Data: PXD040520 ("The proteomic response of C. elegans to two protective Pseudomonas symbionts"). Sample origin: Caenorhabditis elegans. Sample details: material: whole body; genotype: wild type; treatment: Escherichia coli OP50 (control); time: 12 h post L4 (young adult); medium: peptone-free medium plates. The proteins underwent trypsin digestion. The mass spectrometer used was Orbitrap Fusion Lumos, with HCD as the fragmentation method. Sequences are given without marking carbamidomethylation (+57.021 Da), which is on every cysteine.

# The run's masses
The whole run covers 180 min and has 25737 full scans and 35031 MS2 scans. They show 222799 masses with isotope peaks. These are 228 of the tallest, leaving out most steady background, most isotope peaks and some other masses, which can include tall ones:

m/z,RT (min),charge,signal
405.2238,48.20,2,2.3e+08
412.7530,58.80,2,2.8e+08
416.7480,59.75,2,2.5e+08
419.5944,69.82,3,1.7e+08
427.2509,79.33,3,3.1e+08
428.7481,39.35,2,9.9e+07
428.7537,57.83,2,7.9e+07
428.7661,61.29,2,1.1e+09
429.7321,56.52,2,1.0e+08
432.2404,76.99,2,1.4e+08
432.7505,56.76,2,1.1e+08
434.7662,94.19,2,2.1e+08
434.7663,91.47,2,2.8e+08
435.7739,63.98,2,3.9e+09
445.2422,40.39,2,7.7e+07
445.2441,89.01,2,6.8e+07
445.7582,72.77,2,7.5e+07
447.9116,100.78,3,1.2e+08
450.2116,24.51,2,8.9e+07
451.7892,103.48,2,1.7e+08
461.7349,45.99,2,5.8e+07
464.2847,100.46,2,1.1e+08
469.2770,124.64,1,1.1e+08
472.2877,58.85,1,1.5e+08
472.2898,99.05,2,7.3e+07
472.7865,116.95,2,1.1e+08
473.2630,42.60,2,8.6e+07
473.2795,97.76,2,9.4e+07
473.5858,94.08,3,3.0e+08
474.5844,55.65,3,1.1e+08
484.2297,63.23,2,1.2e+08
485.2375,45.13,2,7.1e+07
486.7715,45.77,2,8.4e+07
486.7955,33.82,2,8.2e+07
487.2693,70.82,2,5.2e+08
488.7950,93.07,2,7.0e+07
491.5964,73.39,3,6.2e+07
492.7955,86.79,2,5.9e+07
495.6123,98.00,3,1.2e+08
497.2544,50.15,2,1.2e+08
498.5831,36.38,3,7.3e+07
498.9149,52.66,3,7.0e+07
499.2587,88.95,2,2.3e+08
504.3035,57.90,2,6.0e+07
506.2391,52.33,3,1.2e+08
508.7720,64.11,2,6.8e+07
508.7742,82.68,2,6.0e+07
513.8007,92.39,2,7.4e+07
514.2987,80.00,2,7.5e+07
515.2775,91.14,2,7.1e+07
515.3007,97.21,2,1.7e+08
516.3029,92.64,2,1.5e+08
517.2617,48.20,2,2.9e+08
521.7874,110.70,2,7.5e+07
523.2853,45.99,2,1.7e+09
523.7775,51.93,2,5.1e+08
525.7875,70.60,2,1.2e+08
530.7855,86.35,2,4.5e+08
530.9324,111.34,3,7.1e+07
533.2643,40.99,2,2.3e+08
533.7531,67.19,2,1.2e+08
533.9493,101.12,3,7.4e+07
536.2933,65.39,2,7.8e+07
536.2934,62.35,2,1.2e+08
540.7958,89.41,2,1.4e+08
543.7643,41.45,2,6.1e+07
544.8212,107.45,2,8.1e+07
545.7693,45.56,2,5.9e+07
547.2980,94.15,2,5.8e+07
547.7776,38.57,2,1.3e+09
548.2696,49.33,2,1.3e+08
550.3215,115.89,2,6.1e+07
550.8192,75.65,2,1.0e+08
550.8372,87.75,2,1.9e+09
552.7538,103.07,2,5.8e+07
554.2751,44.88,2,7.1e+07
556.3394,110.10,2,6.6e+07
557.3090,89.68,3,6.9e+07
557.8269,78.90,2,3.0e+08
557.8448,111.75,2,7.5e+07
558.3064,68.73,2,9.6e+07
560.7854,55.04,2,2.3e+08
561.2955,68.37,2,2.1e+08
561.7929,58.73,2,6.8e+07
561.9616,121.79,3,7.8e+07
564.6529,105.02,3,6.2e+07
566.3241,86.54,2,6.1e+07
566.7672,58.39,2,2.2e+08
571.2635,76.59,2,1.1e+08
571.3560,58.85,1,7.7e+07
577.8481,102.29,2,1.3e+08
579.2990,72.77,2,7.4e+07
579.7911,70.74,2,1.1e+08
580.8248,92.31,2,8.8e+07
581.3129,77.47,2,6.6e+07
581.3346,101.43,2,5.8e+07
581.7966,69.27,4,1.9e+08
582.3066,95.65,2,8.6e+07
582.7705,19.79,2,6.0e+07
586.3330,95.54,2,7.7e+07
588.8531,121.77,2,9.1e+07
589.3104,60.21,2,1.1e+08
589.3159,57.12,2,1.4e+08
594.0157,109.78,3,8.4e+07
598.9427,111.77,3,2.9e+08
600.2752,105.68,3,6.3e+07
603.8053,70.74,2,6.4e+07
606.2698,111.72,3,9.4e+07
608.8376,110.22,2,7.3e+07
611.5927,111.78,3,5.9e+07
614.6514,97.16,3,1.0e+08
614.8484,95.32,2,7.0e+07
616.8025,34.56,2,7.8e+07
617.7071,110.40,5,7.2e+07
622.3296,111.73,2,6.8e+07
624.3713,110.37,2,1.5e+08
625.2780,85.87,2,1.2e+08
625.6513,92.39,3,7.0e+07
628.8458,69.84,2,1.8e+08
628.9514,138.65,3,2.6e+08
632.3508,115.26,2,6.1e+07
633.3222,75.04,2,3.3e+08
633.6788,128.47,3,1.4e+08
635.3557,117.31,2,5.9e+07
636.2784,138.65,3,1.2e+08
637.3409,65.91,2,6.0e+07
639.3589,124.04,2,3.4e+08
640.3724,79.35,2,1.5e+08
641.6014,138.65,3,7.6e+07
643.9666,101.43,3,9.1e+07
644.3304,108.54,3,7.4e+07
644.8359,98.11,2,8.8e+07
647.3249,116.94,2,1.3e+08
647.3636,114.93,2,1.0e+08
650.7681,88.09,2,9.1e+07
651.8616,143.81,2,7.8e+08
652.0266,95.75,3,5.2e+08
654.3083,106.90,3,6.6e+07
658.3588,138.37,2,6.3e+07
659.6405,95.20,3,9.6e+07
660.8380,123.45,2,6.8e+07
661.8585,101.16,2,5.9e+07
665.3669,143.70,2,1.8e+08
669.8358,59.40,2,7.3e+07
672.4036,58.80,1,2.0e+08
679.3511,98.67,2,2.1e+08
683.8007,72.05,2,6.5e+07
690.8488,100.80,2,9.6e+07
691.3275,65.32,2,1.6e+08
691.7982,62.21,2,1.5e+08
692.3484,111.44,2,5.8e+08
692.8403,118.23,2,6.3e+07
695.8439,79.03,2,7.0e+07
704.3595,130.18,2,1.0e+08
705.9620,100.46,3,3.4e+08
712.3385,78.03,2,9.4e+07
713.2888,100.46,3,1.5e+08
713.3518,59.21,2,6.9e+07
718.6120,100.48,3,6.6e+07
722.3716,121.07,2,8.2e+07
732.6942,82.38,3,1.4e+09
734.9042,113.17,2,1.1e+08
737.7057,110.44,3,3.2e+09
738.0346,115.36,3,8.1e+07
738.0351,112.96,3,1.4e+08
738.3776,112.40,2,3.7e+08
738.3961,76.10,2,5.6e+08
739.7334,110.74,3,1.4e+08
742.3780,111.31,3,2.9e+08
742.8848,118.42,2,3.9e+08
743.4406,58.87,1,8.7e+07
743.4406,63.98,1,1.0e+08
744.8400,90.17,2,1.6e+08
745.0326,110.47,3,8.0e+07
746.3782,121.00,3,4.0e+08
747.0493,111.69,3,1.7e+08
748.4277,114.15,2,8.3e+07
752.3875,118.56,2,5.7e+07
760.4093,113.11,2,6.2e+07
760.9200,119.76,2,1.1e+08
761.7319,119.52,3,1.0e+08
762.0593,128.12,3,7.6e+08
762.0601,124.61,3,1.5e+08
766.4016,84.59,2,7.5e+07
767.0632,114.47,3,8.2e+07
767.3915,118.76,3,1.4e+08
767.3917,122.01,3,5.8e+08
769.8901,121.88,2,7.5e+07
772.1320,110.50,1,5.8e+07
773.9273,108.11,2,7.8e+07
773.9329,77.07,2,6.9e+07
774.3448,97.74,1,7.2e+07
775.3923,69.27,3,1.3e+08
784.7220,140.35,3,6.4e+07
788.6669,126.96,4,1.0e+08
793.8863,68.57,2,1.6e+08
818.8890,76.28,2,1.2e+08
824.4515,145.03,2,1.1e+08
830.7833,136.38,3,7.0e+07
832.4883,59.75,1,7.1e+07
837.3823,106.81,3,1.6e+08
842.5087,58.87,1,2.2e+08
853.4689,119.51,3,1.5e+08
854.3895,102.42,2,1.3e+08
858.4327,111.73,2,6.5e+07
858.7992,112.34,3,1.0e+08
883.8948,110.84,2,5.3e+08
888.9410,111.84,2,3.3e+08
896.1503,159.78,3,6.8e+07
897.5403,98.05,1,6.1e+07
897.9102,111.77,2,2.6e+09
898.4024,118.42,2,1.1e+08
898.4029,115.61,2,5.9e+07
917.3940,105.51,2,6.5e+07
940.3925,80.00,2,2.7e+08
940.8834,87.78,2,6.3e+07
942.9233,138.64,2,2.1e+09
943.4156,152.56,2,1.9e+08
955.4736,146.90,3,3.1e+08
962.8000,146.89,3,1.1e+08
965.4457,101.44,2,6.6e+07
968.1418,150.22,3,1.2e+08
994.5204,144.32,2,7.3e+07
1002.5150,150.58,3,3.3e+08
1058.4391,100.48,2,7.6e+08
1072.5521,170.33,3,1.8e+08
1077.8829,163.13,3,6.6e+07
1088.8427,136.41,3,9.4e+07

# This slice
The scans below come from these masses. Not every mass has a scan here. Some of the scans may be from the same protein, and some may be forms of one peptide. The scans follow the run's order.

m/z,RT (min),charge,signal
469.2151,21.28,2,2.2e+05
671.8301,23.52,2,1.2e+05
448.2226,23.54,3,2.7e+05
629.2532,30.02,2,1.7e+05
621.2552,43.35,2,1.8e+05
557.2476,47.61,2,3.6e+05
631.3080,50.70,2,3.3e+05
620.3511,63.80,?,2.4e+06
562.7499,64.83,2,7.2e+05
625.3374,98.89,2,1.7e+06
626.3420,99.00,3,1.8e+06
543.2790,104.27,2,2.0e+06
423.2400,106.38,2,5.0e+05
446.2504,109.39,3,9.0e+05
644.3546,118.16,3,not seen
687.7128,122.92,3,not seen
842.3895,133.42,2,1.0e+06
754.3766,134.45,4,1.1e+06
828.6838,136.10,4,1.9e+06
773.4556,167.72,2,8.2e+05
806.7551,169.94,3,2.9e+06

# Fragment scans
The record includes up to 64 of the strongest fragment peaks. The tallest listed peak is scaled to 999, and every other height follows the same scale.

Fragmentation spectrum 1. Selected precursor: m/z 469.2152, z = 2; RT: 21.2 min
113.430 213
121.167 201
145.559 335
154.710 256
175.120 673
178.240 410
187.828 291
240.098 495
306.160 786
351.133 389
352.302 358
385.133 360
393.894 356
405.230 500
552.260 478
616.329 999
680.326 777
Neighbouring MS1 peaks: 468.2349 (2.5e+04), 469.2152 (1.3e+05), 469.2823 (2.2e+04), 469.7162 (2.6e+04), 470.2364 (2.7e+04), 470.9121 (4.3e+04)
Call: EQQM[Oxidation]VMR - confident, 99%
Protein: Translocon Sec61/SecY plug domain-containing protein (sec-61.a, O18239)
Ion assignments: y1 (175.120) | y2 (306.160) | y3 (405.230) | y4 (552.260) | y5 (680.326) | y5-CH4SO (616.329) | b2-H2O (240.098)

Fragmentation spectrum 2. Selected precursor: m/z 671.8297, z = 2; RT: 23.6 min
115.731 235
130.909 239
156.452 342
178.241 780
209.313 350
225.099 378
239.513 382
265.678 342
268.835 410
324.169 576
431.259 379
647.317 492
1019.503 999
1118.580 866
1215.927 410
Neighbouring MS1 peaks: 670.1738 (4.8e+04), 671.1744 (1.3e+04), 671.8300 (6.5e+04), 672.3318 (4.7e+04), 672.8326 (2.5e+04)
Call: SHVDKELAQCR - fairly confident, 90%
Protein: Nematode cuticle collagen N-terminal domain-containing protein (col-139, Q20282)
Ion assignments: y8 (1019.503) | y9 (1118.580) | b2 (225.099) | b3 (324.169)

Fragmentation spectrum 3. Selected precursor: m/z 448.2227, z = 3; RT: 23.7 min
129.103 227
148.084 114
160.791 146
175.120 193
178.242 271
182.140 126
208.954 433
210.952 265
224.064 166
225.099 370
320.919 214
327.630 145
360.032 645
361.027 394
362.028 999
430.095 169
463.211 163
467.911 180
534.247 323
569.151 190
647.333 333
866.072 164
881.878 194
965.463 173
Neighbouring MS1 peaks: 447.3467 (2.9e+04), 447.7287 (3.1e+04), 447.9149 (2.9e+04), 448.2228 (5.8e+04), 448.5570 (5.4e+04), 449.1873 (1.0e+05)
Call: SHVDKELAQCR - confident, 99%
Protein: Nematode cuticle collagen N-terminal domain-containing protein (col-139, Q20282)
Ion assignments: y1 (175.120) | y3 (463.211) | y4 (534.247) | y5 (647.333) | b2 (225.099)

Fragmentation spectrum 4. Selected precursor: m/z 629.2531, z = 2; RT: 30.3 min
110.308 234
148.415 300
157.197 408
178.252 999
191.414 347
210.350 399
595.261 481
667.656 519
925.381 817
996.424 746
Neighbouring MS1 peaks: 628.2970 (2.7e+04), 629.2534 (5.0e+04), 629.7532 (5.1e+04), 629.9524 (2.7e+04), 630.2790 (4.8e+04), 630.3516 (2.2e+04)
Call: NM[Oxidation]AGSADYPCR - fairly confident, 90%
Protein: Transmembrane 9 superfamily member (CELE_Y41D4A.4, U4PRX8)
Ion assignments: y4 (595.261) | y8 (925.381) | y9 (996.424)

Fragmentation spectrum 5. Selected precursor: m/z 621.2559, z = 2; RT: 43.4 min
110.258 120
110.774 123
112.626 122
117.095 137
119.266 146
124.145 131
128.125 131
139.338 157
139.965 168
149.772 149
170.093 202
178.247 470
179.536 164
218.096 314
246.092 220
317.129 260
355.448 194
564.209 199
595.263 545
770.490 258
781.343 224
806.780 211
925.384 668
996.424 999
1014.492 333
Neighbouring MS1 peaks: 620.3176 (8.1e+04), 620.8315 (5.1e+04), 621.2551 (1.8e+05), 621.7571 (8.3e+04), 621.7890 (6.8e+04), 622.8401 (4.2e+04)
Relative to scan 4, the neutral mass is about 15.99 Da lighter. Recurring here: scan 4's y4, y8 and y9.
Call: NMAGSADYPCR - fairly confident, 90%
Protein: Transmembrane 9 superfamily member (CELE_Y41D4A.4, U4PRX8)
Ion assignments: y4 (595.263) | y6 (781.343) | y8 (925.384) | y9 (996.424) | b2 (246.092) | b3 (317.129) | a2 (218.096)

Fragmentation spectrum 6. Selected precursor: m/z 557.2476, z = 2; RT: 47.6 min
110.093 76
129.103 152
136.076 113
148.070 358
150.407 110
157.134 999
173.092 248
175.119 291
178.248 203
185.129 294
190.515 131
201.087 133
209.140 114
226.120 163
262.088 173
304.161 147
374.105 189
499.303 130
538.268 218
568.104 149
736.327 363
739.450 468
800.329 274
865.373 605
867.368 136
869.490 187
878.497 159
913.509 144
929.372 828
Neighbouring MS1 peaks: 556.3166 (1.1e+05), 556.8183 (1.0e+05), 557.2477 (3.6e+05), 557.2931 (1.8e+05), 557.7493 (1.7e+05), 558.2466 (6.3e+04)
Call: AIEDM[Oxidation]YAER - confident, 99%
Protein: adenosine deaminase (adah-1, H2KYI5)
Ion assignments: y1 (175.119) | y2 (304.161) | y4 (538.268) | y6 (800.329) | y7 (929.372) | b2 (185.129) | y6-CH4SO (736.327) | y7-CH4SO (865.373) | a2 (157.134) | int(AE-CO) (173.092) | int(AE) (201.087) | imm(Y) (136.076)

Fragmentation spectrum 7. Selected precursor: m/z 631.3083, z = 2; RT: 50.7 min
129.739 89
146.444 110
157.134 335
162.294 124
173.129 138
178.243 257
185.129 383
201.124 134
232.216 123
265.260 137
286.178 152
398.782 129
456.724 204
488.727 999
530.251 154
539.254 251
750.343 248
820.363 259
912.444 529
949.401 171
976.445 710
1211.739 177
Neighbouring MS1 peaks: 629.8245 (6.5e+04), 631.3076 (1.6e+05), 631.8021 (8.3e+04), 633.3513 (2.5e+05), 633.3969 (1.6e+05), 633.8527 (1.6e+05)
Call: ALTPEEM[Oxidation]EAVR - fairly confident, 90%
Protein: Odorant response abnormal protein 4 (odr-4, Q8I7F8)
Ion assignments: y6 (750.343) | y8 (976.445) | y8^2 (488.727) | y9^2 (539.254) | b2 (185.129) | b3 (286.178) | y8-CH4SO (912.444) | y8-CH4SO^2 (456.724) | y9-H2O^2 (530.251) | a2 (157.134)

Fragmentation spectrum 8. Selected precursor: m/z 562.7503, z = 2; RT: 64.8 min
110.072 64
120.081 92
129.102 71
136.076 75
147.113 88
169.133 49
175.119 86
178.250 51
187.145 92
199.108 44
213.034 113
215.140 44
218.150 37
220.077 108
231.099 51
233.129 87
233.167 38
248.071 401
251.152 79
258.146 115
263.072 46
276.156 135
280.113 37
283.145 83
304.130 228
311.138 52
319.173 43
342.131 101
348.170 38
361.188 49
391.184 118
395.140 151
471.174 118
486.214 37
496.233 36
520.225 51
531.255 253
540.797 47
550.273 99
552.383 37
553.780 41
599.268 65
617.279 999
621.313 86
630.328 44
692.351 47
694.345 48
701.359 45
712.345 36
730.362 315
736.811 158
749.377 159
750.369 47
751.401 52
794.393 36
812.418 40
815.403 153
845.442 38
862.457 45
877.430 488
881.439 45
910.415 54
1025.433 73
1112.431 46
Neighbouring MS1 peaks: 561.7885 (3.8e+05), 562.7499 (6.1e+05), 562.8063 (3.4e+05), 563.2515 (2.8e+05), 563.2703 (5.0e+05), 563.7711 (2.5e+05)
Call: SCFLPEDEK - confident, 99%
Protein: adenosine deaminase (adah-1, H2KYI5)
Ion assignments: y1 (147.113) | y2 (276.156) | y3 (391.184) | y4 (520.225) | y5 (617.279) | y6 (730.362) | y7 (877.430) | b2 (248.071) | b3 (395.140) | y1-H2O (129.102) | y2-H2O (258.146) | y5-H2O (599.268) | y6-H2O (712.345) | a2 (220.077) | int(PED) (342.131) | int(PEDE) (471.174) | imm(F) (120.081)

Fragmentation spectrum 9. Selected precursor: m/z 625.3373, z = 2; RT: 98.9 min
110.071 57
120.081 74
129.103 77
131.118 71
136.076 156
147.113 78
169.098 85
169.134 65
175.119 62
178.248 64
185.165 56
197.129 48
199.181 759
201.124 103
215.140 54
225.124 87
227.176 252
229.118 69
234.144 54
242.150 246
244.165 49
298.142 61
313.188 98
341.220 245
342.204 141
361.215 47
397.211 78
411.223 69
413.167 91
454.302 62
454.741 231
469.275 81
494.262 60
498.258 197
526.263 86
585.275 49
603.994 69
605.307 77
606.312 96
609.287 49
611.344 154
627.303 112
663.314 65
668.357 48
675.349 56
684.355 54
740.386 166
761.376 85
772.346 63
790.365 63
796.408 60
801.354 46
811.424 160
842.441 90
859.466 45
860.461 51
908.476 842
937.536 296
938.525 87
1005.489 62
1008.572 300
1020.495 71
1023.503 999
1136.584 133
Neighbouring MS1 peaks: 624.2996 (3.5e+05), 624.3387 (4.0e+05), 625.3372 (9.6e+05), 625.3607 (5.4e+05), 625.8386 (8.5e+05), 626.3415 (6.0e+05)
Call: IIDPAELTYSK - confident, 99%
Protein: Major sperm protein (vpr-1, O44782)
Ion assignments: y1 (147.113) | y2 (234.144) | y3 (397.211) | y4 (498.258) | y5 (611.344) | y6 (740.386) | y7 (811.424) | y8 (908.476) | y8^2 (454.741) | y9 (1023.503) | y10 (1136.584) | b2 (227.176) | b3 (342.204) | y1-H2O (129.103) | y9-H2O (1005.489) | a2 (199.181) | int(PA) (169.098) | int(LT-H2O) (197.129) | int(ID-CO) (201.124) | int(LT) (215.140) | int(ID) (229.118) | int(PAE) (298.142) | int(PAEL) (411.223) | int(DPAE) (413.167) | imm(Y) (136.076)

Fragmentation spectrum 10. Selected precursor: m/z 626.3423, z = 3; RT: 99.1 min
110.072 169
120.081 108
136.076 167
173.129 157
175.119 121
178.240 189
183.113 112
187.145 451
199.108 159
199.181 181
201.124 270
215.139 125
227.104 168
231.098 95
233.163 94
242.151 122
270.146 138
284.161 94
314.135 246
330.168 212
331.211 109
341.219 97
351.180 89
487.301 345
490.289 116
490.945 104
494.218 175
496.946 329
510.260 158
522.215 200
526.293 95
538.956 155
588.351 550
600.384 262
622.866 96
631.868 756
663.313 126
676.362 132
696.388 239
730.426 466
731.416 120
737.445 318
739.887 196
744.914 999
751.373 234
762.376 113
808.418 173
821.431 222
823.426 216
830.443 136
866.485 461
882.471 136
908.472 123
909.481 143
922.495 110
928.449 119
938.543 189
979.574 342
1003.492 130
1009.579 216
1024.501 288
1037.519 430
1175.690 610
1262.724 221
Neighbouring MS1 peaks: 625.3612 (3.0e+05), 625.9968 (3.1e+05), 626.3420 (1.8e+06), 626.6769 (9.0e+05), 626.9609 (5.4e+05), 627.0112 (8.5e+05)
Call: ISSTPESPVIEHLGVVGR - confident, 99%
Protein: Probable cytosolic iron-sulfur protein assembly protein CIAO1 homolog (Y18D10A.9, Q9XW12)
Ion assignments: y1 (175.119) | y3 (331.211) | y5 (487.301) | y6 (600.384) | y7 (737.445) | y8 (866.485) | y9 (979.574) | y9^2 (490.289) | y11 (1175.690) | y11^2 (588.351) | y12 (1262.724) | y12^2 (631.868) | y13^2 (696.388) | y14^2 (744.914) | y17^2 (882.471) | b2 (201.124) | y12-H2O^2 (622.866) | y16-NH3^2 (830.443) | b2-H2O (183.113) | b3-H2O (270.146) | a2 (173.129) | int(TP) (199.108) | int(PE) (227.104) | int(SPV) (284.161) | int(PES) (314.135) | int(PESPV) (510.260) | imm(H) (110.072)

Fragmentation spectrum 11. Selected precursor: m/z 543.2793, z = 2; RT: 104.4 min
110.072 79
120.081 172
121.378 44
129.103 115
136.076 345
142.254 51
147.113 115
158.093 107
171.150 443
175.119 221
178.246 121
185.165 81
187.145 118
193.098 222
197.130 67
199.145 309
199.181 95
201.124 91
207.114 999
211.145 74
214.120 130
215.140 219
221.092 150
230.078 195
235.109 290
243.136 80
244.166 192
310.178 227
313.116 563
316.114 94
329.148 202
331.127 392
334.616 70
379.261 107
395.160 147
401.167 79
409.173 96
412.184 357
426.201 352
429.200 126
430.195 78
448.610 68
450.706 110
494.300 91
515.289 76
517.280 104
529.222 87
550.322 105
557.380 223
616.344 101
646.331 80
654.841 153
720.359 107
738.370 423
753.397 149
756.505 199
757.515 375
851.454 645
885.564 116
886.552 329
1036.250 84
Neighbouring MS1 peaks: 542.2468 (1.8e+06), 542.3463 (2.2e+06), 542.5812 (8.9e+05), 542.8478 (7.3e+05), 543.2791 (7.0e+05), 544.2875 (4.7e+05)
Call: SFIEDAIYK - fairly confident, 95%
Protein: SSD domain-containing protein (ptr-24, B6VQ56)
Ion assignments: y1 (147.113) | y2 (310.178) | y4 (494.300) | y6 (738.370) | y7 (851.454) | b2 (235.109) | y1-H2O (129.103) | y6-H2O (720.359) | a2 (207.114) | int(EDA) (316.114) | int(IEDA) (429.200) | imm(F) (120.081) | imm(Y) (136.076)

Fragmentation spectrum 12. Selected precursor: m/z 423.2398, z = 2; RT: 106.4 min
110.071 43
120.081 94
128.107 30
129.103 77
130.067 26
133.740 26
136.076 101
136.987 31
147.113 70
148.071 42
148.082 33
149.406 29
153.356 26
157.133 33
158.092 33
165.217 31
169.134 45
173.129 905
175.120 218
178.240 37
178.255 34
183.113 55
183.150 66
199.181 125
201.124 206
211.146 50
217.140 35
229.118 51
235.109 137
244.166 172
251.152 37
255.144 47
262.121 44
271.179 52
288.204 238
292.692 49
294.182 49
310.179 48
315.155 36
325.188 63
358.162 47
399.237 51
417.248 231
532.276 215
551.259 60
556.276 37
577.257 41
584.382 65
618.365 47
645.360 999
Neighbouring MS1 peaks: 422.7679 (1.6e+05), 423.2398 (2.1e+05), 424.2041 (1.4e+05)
Call: SILDELR - fairly confident, 95%
Protein: Nuclear pore complex protein 5 (npp-5, Q19131)
Ion assignments: y1 (175.120) | y2 (288.204) | y3 (417.248) | y4 (532.276) | y5 (645.360) | b2 (201.124) | y1-NH3 (158.092) | y2-NH3 (271.179) | y3-H2O (399.237) | b2-H2O (183.113) | a2 (173.129) | int(LD) (229.118) | int(LDE) (358.162)

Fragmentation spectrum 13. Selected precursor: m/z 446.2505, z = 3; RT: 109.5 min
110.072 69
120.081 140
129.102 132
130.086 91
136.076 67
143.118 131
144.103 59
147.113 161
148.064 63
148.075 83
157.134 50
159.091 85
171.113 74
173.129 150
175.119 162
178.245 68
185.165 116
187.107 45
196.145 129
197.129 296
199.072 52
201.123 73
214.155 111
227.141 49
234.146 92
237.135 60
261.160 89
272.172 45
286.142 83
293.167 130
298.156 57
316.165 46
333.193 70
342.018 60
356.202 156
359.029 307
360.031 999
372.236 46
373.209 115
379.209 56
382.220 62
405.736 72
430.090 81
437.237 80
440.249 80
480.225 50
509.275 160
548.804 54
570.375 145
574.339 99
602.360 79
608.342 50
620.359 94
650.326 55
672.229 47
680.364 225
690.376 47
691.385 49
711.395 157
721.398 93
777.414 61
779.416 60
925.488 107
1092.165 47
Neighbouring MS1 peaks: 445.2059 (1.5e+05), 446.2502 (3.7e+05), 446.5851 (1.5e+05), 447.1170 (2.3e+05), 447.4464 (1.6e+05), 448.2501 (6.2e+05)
Call: QIGLDVHQLWK - confident, 99%
Protein: adenosine deaminase (adah-1, H2KYI5)
Ion assignments: y1 (147.113) | y2 (333.193) | y4 (574.339) | y5 (711.395) | y5^2 (356.202) | y6^2 (405.736) | y7 (925.488) | y1-H2O (129.102) | y1-NH3 (130.086) | y2-NH3 (316.165) | b5-H2O (509.275) | b6-H2O (608.342) | b7-H2O^2 (373.209) | b8-H2O^2 (437.237) | a2 (214.155) | p-H2O^3 (440.249) | int(GLD) (286.142) | int(HQL) (379.209) | int(DVHQ) (480.225) | imm(H) (110.072) | imm(W) (159.091)

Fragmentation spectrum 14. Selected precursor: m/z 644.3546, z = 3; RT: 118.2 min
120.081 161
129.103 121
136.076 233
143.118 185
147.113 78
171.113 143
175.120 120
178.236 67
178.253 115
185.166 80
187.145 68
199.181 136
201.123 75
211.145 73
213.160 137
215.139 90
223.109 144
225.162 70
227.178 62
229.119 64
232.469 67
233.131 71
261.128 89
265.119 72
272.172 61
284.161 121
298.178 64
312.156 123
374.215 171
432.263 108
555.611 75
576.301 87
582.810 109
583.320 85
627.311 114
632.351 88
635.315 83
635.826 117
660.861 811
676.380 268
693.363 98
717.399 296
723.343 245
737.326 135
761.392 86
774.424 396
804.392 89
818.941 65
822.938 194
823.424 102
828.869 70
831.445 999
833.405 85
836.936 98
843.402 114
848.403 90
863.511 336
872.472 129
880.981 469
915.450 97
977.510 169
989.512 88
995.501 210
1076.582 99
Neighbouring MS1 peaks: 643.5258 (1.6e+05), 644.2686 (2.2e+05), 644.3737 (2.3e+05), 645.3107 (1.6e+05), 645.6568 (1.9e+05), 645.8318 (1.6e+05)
Call: GLVNNIGVRPEYFLSPR - confident, 99%
Protein: Nuclear pore complex protein 5 (npp-5, Q19131)
Ion assignments: y1 (175.120) | y2 (272.172) | y9^2 (582.810) | y10^2 (632.351) | y11^2 (660.861) | y12^2 (717.399) | y13^2 (774.424) | y14^2 (831.445) | y15^2 (880.981) | b2 (171.113) | y14-NH3^2 (822.938) | y15-NH3^2 (872.472) | a2 (143.118) | int(LV-CO) (185.166) | int(LS) (201.123) | int(LV) (213.160) | int(LSP) (298.178) | imm(F) (120.081) | imm(Y) (136.076)

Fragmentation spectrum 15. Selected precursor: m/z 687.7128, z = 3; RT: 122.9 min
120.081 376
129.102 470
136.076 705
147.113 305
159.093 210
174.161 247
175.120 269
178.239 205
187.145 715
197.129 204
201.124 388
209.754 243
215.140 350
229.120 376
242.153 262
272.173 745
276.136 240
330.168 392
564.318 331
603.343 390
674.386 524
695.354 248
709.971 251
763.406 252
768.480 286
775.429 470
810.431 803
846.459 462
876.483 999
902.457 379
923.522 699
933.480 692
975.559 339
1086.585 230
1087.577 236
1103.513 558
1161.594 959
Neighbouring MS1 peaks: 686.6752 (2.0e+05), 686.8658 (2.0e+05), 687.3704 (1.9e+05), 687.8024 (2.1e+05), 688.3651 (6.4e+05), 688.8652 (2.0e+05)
Call: DLKPENLLYVTTASNAALK - confident, 99%
Protein: MAP kinase-activated protein kinase mak-2 (mak-2, Q965G5)
Ion assignments: y1 (147.113) | y6 (603.343) | y7 (674.386) | y8 (775.429) | y9 (876.483) | y10 (975.559) | b2 (229.120) | b7 (810.431) | b8 (923.522) | b9 (1086.585) | y1-H2O (129.102) | a2 (201.124) | imm(Y) (136.076)

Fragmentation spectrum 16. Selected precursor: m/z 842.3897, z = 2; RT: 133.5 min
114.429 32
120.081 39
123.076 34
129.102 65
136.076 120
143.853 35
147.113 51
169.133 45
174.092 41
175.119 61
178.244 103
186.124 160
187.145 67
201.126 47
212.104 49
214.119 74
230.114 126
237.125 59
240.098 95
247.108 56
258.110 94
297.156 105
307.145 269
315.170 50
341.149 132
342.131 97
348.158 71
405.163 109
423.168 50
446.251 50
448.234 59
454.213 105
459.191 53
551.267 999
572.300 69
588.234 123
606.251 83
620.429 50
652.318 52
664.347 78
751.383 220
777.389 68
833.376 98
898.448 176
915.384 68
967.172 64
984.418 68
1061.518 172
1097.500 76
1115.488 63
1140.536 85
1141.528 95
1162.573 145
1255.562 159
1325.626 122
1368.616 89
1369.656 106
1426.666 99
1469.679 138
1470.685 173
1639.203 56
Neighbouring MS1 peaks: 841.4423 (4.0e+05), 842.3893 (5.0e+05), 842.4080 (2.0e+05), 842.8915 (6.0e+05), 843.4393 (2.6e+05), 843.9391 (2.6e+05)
Call: QETYTYFSLPFCK - confident, 99%
Protein: Transmembrane 9 superfamily member (CELE_Y41D4A.4, U4PRX8)
Ion assignments: y1 (147.113) | y2 (307.145) | y3 (454.213) | y4 (551.267) | y5 (664.347) | y6 (751.383) | y7 (898.448) | y8 (1061.518) | y9 (1162.573) | y10 (1325.626) | y11 (1426.666) | b2 (258.110) | y1-H2O (129.102) | b2-H2O (240.098) | b3-H2O (341.149) | b3-NH3 (342.131) | b5-NH3 (606.251) | b7-H2O (915.384) | b9-H2O (1115.488) | a2 (230.114) | p-H2O^2 (833.376) | int(SL) (201.126) | int(PFC) (405.163) | imm(F) (120.081) | imm(Y) (136.076)

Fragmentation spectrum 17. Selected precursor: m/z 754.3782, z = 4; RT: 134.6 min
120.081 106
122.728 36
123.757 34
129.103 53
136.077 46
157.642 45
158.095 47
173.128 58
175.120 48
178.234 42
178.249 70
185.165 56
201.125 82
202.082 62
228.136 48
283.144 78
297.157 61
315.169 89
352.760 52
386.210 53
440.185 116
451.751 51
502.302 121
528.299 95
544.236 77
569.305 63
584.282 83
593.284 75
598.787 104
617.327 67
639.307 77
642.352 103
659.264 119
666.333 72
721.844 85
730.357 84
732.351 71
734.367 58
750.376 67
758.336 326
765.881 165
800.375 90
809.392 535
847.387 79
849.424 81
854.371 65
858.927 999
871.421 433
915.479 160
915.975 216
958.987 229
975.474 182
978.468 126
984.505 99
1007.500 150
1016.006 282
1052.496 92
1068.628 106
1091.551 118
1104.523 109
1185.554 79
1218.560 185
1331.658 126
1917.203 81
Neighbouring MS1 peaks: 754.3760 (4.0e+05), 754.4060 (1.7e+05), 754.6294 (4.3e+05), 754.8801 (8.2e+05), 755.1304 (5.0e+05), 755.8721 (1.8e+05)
Call: DNKDADVLINSIVSAQLNEKDDDVVER - confident, 99%
Protein: Coatomer subunit epsilon (cope-1, O62246)
Ion assignments: y1 (175.120) | y4 (502.302) | y5 (617.327) | y6 (732.351) | y7 (847.387) | y8 (975.474) | y9 (1104.523) | y10 (1218.560) | y11 (1331.658) | y11^2 (666.333) | y12^2 (730.357) | y13^2 (765.881) | y14^2 (809.392) | y15^2 (858.927) | y16^2 (915.479) | y17^2 (958.987) | y18^2 (1016.006) | b5 (544.236) | b6 (659.264) | b7 (758.336) | b8 (871.421) | b9 (984.505) | b11^2 (593.284) | y1-NH3 (158.095) | y3-NH3 (386.210) | y12-NH3^2 (721.844) | y14-H2O^2 (800.375) | y18-NH3^2 (1007.500) | b11-H2O^2 (584.282) | b14-NH3^2 (734.367) | a2 (202.082) | int(SI-CO) (173.128) | int(SI) (201.125) | int(IN) (228.136) | int(KDA) (315.169) | y16^2 iso1 (915.975)

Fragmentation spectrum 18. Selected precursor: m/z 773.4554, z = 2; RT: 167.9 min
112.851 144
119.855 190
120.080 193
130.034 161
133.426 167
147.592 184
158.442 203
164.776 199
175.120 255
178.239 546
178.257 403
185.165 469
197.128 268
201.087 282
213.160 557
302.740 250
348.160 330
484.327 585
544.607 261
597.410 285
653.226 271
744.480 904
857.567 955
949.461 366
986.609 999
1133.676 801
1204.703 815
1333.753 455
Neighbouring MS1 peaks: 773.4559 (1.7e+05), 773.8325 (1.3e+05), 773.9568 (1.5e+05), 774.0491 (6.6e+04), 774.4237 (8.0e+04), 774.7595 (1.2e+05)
Call: VLEAFEIFLPVIR - confident, 99%
Protein: adenosine deaminase (adah-1, H2KYI5)
Ion assignments: y1 (175.120) | y4 (484.327) | y5 (597.410) | y6 (744.480) | y7 (857.567) | y8 (986.609) | y9 (1133.676) | y10 (1204.703) | y11 (1333.753) | b2 (213.160) | a2 (185.165) | int(PV) (197.128) | int(EA) (201.087) | int(EAF) (348.160) | imm(F) (120.080)

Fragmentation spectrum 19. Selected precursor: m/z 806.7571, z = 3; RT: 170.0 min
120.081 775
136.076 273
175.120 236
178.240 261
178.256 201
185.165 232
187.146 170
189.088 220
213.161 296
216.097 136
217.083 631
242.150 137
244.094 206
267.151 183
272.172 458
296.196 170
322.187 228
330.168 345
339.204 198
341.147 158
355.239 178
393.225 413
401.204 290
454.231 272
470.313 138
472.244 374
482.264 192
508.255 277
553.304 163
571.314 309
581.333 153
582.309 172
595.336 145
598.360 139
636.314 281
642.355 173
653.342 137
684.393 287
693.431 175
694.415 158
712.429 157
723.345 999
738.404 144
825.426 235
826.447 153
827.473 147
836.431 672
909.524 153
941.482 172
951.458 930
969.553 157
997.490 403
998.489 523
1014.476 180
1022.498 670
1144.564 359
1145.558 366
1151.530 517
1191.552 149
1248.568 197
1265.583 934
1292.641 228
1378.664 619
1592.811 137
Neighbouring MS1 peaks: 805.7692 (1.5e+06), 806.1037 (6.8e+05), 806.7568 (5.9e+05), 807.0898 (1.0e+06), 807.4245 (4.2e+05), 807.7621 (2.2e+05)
Call: SEIAAVLAATILNEADLSQDAFR - confident, 99%
Protein: Coatomer subunit epsilon (cope-1, O62246)
Ion assignments: y1 (175.120) | y2 (322.187) | y3 (393.225) | y4 (508.255) | y5 (636.314) | y6 (723.345) | y7 (836.431) | y8 (951.458) | y9 (1022.498) | y10 (1151.530) | y11 (1265.583) | y12 (1378.664) | y14 (1592.811) | b2 (217.083) | b3 (330.168) | b4 (401.204) | b5 (472.244) | b6 (571.314) | b7 (684.393) | y11-NH3 (1248.568) | b5-H2O (454.231) | b6-H2O (553.304) | a2 (189.088) | int(VL-CO) (185.165) | int(VL) (213.161) | int(SQ) (216.097) | int(AAV) (242.150) | int(NE) (244.094) | int(IAAV) (355.239) | imm(F) (120.081)

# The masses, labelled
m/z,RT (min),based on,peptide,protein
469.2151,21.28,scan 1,EQQM[Oxidation]VMR,sec-61.a
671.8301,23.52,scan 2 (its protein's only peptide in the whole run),SHVDKELAQCR,col-139 (rests on one peptide)
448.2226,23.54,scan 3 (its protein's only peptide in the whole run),SHVDKELAQCR,col-139 (rests on one peptide)
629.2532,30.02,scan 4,NM[Oxidation]AGSADYPCR,Transmembrane 9 superfamily member (U4PRX8)
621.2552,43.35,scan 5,NMAGSADYPCR,Transmembrane 9 superfamily member (U4PRX8)
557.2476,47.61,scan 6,AIEDM[Oxidation]YAER,adah-1
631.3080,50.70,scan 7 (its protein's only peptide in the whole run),ALTPEEM[Oxidation]EAVR,odr-4 (rests on one peptide)
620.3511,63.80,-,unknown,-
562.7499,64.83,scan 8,SCFLPEDEK,adah-1
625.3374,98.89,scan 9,IIDPAELTYSK,vpr-1
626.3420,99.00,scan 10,ISSTPESPVIEHLGVVGR,Y18D10A.9
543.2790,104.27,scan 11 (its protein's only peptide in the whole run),SFIEDAIYK,ptr-24 (rests on one peptide)
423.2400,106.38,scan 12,SILDELR,npp-5
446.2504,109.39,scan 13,QIGLDVHQLWK,adah-1
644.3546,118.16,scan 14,GLVNNIGVRPEYFLSPR,npp-5
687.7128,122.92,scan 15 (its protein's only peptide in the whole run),DLKPENLLYVTTASNAALK,mak-2 (rests on one peptide)
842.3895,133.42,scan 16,QETYTYFSLPFCK,Transmembrane 9 superfamily member (U4PRX8)
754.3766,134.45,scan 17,DNKDADVLINSIVSAQLNEKDDDVVER,cope-1
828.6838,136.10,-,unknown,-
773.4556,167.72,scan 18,VLEAFEIFLPVIR,adah-1
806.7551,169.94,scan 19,SEIAAVLAATILNEADLSQDAFR,cope-1

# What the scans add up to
- Scans 4, 5 and 16: 2 peptides of Transmembrane 9 superfamily member (CELE_Y41D4A.4, U4PRX8). These scans cover residues 44-56 and 410-420 of its 589 residues.
- Scans 6, 8, 13 and 18: 4 peptides of adenosine deaminase (adah-1, H2KYI5). These scans cover residues 102-114, 260-268, 350-360 and 368-376 of its 391 residues.
- Scans 12 and 14: 2 peptides of Nuclear pore complex protein 5 (npp-5, Q19131). These scans cover residues 359-365 and 723-739 of its 813 residues.
- Scans 17 and 19: 2 peptides of Coatomer subunit epsilon (cope-1, O62246). These scans cover residues 102-124 and 232-258 of its 292 residues.